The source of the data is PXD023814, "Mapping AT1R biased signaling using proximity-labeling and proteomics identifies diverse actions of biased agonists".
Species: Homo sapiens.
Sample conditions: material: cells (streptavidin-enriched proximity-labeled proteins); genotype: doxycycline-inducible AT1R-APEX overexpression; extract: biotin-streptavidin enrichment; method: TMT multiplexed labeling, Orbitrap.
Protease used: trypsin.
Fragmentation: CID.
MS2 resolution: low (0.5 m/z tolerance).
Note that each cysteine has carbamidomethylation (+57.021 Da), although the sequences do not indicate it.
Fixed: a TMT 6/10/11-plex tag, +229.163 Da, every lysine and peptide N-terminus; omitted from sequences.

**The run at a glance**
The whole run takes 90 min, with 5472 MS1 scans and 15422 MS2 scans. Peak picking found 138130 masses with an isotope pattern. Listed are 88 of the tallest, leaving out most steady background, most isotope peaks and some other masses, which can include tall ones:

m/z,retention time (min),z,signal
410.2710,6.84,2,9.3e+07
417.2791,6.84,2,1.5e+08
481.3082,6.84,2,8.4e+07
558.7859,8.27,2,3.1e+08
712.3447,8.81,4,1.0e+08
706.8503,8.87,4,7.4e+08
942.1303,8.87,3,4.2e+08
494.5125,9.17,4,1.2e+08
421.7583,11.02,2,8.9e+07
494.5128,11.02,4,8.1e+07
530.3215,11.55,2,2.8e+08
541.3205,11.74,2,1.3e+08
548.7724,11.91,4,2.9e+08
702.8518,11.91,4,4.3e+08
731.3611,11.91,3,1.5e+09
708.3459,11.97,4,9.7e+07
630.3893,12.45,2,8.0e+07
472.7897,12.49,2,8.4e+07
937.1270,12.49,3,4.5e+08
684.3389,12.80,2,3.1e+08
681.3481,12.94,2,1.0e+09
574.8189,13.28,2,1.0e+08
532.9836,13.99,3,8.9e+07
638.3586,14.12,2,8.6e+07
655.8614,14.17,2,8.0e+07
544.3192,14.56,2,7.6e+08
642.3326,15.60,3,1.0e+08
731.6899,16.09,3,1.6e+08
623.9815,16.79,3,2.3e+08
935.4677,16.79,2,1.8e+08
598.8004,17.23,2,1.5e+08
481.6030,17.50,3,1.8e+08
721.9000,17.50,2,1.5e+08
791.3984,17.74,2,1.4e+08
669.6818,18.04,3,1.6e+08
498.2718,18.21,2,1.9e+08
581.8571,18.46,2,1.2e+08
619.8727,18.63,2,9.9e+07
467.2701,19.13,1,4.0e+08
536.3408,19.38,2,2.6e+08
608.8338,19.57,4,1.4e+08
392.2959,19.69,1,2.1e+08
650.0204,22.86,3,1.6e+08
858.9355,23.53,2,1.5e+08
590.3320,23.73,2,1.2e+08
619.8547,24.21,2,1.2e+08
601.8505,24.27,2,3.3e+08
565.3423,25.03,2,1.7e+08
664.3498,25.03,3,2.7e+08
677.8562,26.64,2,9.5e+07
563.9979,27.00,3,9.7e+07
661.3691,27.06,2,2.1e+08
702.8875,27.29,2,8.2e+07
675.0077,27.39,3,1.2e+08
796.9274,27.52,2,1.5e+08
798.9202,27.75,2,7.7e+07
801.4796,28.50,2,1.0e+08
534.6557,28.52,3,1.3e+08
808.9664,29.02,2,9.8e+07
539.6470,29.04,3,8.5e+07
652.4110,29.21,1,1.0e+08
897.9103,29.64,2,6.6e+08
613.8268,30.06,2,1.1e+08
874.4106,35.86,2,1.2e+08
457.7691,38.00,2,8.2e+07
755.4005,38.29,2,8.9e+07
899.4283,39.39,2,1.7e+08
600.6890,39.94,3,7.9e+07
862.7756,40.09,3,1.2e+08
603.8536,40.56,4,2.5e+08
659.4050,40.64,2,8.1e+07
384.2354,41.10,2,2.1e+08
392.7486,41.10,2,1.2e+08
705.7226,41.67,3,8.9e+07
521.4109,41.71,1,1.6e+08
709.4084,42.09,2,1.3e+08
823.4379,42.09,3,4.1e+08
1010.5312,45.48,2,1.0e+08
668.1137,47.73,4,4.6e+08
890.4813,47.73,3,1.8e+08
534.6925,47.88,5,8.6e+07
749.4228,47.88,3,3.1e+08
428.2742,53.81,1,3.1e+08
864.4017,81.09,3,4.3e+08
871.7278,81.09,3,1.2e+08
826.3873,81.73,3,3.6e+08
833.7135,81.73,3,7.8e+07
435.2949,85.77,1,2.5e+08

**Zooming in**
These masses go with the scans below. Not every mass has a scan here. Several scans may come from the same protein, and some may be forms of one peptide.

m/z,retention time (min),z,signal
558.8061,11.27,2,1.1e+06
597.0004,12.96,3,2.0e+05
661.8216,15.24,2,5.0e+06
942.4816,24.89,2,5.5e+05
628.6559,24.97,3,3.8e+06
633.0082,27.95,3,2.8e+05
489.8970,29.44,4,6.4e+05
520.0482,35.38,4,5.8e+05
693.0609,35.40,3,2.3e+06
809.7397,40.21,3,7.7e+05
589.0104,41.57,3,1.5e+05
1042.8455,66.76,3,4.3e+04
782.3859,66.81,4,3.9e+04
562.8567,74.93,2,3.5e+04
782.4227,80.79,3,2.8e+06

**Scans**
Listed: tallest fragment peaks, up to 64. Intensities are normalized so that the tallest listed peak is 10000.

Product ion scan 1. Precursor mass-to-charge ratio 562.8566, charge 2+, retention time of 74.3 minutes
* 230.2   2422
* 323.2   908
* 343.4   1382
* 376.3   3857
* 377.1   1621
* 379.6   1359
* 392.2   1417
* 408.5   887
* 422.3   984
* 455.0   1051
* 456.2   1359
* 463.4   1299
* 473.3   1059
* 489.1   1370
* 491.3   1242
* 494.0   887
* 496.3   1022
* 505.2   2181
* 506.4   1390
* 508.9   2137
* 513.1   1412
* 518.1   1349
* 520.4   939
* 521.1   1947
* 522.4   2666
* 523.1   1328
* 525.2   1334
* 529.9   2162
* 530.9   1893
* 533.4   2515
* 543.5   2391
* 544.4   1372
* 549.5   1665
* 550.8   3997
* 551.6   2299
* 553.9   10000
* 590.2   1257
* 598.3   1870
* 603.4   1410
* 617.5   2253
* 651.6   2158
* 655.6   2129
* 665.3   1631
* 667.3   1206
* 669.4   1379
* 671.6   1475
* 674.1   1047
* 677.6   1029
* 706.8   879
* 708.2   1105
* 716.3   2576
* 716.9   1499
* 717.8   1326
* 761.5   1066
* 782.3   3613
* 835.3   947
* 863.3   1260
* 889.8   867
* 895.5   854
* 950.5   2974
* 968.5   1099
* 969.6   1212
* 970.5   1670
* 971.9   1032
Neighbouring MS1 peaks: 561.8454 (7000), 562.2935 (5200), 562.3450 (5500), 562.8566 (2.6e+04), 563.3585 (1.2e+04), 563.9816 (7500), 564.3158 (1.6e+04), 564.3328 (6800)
Best hit: LLFLFSR 98%
Peak annotations: 553.9 prec-H2O(2+), 782.3 y6, 950.5 b6, 522.4 y4, 392.2 y3-NH3 or y6(2+), 603.4 b3, 669.4 y5, 456.2 b2

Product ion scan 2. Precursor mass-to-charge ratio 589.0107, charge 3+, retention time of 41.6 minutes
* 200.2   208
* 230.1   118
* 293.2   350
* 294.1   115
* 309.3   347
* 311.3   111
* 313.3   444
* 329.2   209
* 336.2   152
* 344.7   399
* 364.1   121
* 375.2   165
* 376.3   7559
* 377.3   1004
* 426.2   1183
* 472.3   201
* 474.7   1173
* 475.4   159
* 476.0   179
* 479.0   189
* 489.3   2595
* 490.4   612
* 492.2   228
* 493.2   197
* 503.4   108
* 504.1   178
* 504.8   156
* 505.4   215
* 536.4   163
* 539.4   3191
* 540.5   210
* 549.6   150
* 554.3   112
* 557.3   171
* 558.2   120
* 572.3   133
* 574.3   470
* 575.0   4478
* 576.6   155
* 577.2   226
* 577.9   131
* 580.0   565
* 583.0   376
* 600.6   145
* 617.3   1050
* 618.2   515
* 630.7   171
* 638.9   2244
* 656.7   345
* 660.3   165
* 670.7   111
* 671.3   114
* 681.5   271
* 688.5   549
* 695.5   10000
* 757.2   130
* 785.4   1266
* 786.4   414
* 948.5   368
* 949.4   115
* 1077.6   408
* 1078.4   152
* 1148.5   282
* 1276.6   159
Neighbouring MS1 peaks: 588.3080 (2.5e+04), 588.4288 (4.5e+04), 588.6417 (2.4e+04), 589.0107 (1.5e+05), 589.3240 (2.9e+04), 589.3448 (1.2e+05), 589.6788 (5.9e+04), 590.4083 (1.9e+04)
Best hit: EIIAEYEAQIK 99%
Peak annotations: 695.5 b10(2+), 376.3 y1, 575.0 b8(2+), 539.4 b7(2+), 489.3 y2, 638.9 b9(2+), 785.4 b5, 474.7 b6(2+), 617.3 y3, 377.3 y1+i, 490.4 y2+i, 688.5 y4, 618.2 y3+i, 786.4 b5+i, 1077.6 b7, 344.7 y4(2+), 948.5 b6, 293.2 b3(2+), 309.3 y3(2+), 1148.5 b8, 472.3 b2, 949.4 b6+i

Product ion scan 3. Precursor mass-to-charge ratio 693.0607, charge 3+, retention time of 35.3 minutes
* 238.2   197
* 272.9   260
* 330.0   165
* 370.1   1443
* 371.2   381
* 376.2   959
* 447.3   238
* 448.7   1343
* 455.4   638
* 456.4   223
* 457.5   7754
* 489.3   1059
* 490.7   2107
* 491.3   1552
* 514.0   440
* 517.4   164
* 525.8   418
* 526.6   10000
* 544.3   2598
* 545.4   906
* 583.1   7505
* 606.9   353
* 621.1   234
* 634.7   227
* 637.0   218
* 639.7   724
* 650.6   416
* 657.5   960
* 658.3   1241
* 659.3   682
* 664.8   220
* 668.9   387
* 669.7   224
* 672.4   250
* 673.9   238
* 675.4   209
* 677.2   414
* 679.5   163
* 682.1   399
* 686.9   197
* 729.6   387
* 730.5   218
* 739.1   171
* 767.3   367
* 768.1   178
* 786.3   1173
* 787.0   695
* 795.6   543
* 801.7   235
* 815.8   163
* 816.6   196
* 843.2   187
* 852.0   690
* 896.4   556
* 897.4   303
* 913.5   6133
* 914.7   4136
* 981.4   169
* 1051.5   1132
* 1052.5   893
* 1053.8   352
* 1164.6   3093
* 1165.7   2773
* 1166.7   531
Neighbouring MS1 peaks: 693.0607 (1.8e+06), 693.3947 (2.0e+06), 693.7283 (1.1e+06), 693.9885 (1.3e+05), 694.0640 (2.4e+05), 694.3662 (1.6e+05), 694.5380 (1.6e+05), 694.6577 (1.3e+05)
Best hit: PEPELNAAIPSANPAK 99%
Peak annotations: 526.6 b8(2+), 457.5 y7(2+), 583.1 b9(2+), 913.5 y7, 1164.6 b9, 1165.7 b9+i, 544.3 y3, 490.7 b7(2+), 658.3 y4, 1051.5 b8, 376.2 y1, 545.4 y3+i, 1052.5 b8+i, 659.3 y4+i, 896.4 y7-NH3, 514.0 y8(2+), 897.4 y7-NH3+i, 447.3 y2

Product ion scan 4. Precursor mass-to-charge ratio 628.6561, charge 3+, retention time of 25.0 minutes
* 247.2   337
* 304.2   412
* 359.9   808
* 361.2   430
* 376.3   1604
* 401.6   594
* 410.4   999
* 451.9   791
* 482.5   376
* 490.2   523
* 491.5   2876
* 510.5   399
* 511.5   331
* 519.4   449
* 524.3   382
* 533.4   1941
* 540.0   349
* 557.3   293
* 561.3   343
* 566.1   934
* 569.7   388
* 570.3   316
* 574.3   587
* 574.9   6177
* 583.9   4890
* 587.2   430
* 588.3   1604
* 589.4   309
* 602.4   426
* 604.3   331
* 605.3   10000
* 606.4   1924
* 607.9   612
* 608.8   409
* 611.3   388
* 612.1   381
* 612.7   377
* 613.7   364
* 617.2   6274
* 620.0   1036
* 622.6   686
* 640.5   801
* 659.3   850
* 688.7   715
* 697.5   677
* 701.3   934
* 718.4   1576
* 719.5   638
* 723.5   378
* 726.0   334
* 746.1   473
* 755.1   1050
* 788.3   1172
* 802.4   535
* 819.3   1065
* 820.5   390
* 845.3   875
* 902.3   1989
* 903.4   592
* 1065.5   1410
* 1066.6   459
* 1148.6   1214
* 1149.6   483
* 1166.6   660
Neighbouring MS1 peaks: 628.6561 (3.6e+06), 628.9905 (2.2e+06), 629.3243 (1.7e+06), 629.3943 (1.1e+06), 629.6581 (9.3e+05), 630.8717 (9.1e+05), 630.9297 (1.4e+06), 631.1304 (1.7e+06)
Best hit: DWQEGGYTINDK 99%
Peak annotations: 605.3 y3, 574.9 b8-H2O(2+), 583.9 b8(2+), 491.5 y2 or y6(2+), 902.3 b6, 533.4 b7(2+), 606.4 y3+i, 376.3 y1, 588.3 y3-NH3, 718.4 y4, 1065.5 b7, 1148.6 b8-H2O, 788.3 b4, 819.3 y5, 755.1 b11(2+), 410.4 y5(2+), 701.3 y4-NH3, 845.3 b5, 659.3 b3, 359.9 y4(2+), 640.5 b9(2+), 451.9 b6(2+), 697.5 b10(2+), 1166.6 b8, 719.5 y4+i, 903.4 b6+i, 802.4 y5-NH3, 1149.6 b8-H2O+i, 1066.6 b7+i, 820.5 y5+i, 589.4 y3-NH3+i

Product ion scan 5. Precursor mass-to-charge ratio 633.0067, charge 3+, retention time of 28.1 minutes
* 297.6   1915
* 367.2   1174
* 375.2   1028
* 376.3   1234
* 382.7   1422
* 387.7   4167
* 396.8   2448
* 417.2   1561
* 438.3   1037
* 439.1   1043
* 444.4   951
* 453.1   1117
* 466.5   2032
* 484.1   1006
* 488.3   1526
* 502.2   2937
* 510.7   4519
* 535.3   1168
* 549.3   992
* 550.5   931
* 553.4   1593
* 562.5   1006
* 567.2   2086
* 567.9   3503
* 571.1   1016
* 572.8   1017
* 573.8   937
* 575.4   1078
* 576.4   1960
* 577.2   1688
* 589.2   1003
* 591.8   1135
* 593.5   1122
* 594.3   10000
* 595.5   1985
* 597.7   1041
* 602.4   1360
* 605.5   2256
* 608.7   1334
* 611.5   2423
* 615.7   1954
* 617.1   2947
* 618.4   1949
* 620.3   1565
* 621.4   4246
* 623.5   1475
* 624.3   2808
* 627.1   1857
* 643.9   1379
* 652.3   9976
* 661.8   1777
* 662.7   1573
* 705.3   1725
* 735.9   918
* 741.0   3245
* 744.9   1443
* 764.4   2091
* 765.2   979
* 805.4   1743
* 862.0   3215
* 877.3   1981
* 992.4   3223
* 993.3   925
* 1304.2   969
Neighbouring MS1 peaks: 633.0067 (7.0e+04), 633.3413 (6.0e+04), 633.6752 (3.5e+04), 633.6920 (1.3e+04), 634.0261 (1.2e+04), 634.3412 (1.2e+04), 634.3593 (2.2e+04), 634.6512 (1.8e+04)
Best hit: HVQPTLDLM(+15.99)EAELR 99%
Peak annotations: 594.3 b3, 652.3 y11(2+), 510.7 b7(2+), 741.0 b11(2+), 992.4 y8, 862.0 b13(2+), 617.1 y5, 396.8 b5(2+), 764.4 y6, 567.2 b8(2+), 595.5 b3+i, 877.3 y7, 297.6 b3(2+), 627.1 prec-H2O(3+), 805.4 b12(2+), 705.3 b10(2+), 553.4 y9(2+), 417.2 y3, 488.3 y4, 382.7 y6(2+), 367.2 b1, 453.1 b6(2+), 439.1 y7(2+), 438.3 a2, 765.2 y6+i, 993.3 y8+i

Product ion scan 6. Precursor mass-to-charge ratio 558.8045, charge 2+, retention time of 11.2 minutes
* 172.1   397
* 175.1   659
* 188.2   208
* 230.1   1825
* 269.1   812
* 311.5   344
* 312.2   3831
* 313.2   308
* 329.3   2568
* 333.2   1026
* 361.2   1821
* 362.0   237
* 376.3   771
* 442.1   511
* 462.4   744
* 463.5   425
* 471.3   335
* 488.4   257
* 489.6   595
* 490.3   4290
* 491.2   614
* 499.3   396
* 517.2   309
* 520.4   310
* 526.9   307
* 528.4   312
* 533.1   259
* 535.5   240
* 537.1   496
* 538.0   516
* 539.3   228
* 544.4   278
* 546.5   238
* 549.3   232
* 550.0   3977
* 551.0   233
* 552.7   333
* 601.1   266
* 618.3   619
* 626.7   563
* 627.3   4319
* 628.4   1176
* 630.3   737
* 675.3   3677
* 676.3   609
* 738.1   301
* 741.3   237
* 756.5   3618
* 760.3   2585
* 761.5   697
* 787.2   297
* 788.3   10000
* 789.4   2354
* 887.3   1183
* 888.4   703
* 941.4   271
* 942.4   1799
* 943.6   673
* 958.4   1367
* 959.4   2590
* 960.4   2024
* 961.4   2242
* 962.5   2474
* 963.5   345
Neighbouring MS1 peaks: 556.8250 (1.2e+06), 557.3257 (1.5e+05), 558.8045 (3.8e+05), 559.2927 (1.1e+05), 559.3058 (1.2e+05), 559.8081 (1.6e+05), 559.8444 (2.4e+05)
Best hit: MEAGGIPGR 99%
Peak annotations: 788.3 b6, 627.3 y7, 490.3 b2, 550.0 prec-H2O(2+), 312.2 y3-NH3, 675.3 b5, 756.5 y8, 760.3 a6, 329.3 y3, 789.4 b6+i, 361.2 b1, 942.4 b8, 628.4 y7+i, 333.2 a1, 462.4 a2, 943.6 b8+i, 175.1 y1, 618.3 b4, 491.2 b2+i, 676.3 b5+i, 499.3 y5, 362.0 b1+i, 539.3 y6-NH3

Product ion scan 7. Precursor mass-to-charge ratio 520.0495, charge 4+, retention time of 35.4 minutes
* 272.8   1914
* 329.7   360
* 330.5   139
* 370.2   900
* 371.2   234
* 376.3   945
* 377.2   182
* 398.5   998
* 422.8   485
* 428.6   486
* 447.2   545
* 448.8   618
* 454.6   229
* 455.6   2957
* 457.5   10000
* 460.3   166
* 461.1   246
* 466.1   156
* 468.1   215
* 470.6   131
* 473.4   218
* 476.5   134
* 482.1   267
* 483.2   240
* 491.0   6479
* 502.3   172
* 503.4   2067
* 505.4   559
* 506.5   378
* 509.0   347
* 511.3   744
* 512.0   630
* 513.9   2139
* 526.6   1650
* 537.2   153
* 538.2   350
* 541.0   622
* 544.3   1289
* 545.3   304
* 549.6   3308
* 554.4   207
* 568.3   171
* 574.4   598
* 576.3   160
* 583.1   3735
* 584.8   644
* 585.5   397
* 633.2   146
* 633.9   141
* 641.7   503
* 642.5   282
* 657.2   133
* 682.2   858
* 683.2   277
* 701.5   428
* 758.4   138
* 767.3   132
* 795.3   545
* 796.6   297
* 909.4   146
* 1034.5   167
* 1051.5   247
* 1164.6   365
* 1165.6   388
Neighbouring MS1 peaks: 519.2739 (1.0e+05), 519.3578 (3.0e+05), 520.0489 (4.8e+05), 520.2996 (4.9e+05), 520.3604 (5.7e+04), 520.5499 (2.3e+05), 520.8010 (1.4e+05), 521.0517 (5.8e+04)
The same neutral mass as scan 3, at another charge and at about the same time. The peaks in common include scan 3's b8(2+), b9, b9(2+), y1, y2, y3, y7(2+) and y8(2+).
Best hit: PEPELNAAIPSANPAK 99%
Peak annotations: 457.5 y7(2+), 491.0 b7(2+), 583.1 b9(2+), 549.6 y9(2+), 455.6 b6(2+), 513.9 y8(2+), 272.8 y3(2+), 526.6 b8(2+), 544.3 y3, 376.3 y1, 682.2 b4, 584.8 y10(2+), 795.3 b5, 447.2 y2, 641.7 y11(2+), 1164.6 b9, 329.7 y4(2+), 545.3 y3+i, 683.2 b4+i, 1051.5 b8, 377.2 y1+i, 909.4 b6

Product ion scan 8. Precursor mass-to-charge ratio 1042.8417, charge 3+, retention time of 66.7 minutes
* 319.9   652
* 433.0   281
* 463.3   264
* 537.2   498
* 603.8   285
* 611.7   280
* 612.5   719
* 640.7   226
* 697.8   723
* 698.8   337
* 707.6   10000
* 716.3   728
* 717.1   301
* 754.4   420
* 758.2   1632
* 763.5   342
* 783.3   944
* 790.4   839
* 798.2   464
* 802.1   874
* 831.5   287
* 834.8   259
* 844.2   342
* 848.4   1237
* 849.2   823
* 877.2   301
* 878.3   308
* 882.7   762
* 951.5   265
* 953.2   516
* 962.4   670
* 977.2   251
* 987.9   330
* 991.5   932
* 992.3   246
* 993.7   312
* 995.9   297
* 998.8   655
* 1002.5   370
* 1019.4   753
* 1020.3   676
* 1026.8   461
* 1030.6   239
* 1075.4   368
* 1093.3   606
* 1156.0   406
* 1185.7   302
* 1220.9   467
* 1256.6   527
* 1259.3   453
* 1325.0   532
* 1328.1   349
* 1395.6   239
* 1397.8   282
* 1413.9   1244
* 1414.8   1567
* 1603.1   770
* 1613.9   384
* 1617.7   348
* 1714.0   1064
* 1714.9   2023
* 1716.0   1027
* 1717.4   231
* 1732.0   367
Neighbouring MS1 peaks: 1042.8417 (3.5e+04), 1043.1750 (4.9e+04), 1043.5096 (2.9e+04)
Best hit: SGVDQMDLFGDMSTPPDLNSPTESK 90%
Peak annotations: 707.6 y11(2+), 758.2 y12(2+), 1413.9 y11, 848.4 b14-H2O(2+), 991.5 y7, 790.4 y5, 716.3 b5, 962.4 b7, 953.2 y16(2+), 754.4 b12-H2O(2+), 1075.4 b8, 763.5 b12(2+), 717.1 b5+i, 463.3 y2, 1395.6 y11-H2O

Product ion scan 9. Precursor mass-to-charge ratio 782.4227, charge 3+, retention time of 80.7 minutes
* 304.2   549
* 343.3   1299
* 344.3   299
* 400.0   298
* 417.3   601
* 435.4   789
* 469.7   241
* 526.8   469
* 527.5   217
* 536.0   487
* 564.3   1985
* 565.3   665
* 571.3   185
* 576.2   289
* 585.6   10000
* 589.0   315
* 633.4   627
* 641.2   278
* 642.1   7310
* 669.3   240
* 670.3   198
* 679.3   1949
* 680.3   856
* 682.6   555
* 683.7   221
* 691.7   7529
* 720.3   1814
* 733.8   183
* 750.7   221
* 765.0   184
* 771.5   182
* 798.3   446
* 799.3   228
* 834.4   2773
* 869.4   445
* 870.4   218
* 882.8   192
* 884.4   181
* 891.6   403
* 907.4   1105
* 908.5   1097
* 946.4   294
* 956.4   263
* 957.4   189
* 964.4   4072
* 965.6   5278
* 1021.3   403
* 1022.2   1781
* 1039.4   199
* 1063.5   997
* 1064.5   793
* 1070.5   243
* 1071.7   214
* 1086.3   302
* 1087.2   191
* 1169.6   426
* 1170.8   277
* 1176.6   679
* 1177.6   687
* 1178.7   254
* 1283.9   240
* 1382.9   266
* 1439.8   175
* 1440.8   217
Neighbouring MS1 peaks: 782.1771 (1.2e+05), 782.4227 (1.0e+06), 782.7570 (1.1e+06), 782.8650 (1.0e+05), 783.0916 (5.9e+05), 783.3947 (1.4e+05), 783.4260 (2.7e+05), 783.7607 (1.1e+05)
Best hit: IPTGAEASNVLVGEVDFLER 99%
Peak annotations: 585.6 b10(2+), 691.7 b12(2+), 642.1 b11(2+), 964.4 y8, 834.4 b15(2+), 564.3 y4, 679.3 y5, 720.3 b13(2+), 343.3 b1, 907.4 y7, 1063.5 y9, 680.3 y5+i, 1064.5 y9+i, 1176.6 y10, 565.3 y4+i, 417.3 y3, 304.2 y2, 798.3 b6, 869.4 b7, 1169.6 b10, 891.6 b16(2+), 946.4 y8-H2O, 1170.8 b10+i, 1070.5 b9, 669.3 b5, 799.3 b6+i, 870.4 b7+i

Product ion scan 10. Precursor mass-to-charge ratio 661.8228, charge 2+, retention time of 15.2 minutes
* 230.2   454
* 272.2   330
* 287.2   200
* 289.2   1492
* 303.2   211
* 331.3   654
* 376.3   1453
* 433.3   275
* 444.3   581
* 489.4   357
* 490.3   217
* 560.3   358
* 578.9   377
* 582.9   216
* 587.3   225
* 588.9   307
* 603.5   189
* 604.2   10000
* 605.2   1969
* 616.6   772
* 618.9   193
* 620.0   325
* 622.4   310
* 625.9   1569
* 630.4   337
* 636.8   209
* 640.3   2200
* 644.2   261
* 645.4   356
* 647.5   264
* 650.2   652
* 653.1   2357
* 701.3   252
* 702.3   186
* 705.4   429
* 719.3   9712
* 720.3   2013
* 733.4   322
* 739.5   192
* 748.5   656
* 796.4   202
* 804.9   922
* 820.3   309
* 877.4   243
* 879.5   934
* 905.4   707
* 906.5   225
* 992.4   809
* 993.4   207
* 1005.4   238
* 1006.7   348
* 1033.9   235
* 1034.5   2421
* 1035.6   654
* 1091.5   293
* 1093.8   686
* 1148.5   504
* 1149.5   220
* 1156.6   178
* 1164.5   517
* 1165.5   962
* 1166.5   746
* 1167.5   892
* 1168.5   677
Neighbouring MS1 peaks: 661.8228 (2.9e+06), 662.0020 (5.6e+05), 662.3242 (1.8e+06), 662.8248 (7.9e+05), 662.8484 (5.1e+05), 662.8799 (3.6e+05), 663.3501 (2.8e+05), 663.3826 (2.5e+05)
Best hit: TICDWEGGR 99%
Peak annotations: 604.2 y5 or b3, 719.3 y6, 1034.5 b6, 653.1 prec-H2O(2+), 720.3 y6+i, 289.2 y3, 879.5 y7, 992.4 y8, 905.4 b5, 1035.6 b6+i, 331.3 b1, 444.3 b2, 1148.5 b8, 272.2 y3-NH3, 1091.5 b7, 877.4 a5, 906.5 b5+i, 1149.5 b8+i, 303.2 a1, 993.4 y8+i

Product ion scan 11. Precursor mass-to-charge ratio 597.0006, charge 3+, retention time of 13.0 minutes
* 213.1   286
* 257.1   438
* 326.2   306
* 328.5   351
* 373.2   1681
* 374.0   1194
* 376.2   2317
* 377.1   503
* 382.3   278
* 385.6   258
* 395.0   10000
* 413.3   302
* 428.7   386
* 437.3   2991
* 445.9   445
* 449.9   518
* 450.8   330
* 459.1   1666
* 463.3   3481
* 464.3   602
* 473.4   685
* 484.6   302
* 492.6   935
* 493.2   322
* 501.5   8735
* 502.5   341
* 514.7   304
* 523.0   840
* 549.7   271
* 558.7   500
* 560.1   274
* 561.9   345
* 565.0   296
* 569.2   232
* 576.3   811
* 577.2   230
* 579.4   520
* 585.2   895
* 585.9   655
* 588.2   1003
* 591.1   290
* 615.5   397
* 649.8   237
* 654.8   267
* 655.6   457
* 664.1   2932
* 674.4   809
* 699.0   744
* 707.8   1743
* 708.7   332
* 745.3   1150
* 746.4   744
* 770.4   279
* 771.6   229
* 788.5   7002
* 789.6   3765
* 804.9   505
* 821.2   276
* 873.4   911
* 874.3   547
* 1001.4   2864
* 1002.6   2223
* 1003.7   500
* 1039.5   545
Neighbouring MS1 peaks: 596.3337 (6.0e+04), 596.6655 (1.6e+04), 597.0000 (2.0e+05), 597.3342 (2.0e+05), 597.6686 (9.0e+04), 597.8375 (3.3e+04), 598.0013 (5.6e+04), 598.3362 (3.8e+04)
Best hit: GSVSNAQQPDLSK 99%
Peak annotations: 395.0 y5(2+), 501.5 b8(2+), 788.5 y5, 789.6 y5+i, 463.3 y2, 437.3 b7(2+), 664.1 b11(2+), 1001.4 b8, 376.2 y1, 1002.6 b8+i, 373.2 b6(2+), 459.1 y6(2+), 745.3 b6, 873.4 b7, 523.0 y7(2+), 576.3 y3, 674.4 b5, 464.3 y2+i, 874.3 b7+i, 377.1 y1+i, 615.5 y9(2+), 770.4 y5-H2O, 577.2 y3+i

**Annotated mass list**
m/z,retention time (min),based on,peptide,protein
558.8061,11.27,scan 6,MEAGGIPGR,ADCY3
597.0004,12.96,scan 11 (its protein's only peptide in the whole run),GSVSNAQQPDLSK,NR3C1 (rests on one peptide)
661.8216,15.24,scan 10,TICDWEGGR,CYFIP2
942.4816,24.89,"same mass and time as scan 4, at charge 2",DWQEGGYTINDK,ACSL4
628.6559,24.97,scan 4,DWQEGGYTINDK,ACSL4
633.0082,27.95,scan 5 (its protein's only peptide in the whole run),HVQPTLDLM(+15.99)EAELR,CSPG4 (rests on one peptide)
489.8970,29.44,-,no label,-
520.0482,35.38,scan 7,PEPELNAAIPSANPAK,PDCD6IP
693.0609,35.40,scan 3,PEPELNAAIPSANPAK,PDCD6IP
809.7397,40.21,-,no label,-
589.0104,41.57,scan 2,EIIAEYEAQIK,SRGAP3
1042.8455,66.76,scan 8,SGVDQMDLFGDMSTPPDLNSPTESK,DAB2
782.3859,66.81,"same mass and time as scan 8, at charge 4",SGVDQMDLFGDMSTPPDLNSPTESK,DAB2
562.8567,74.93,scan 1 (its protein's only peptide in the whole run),LLFLFSR,PLEKHG2 (rests on one peptide)
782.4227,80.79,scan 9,IPTGAEASNVLVGEVDFLER,SLC4A7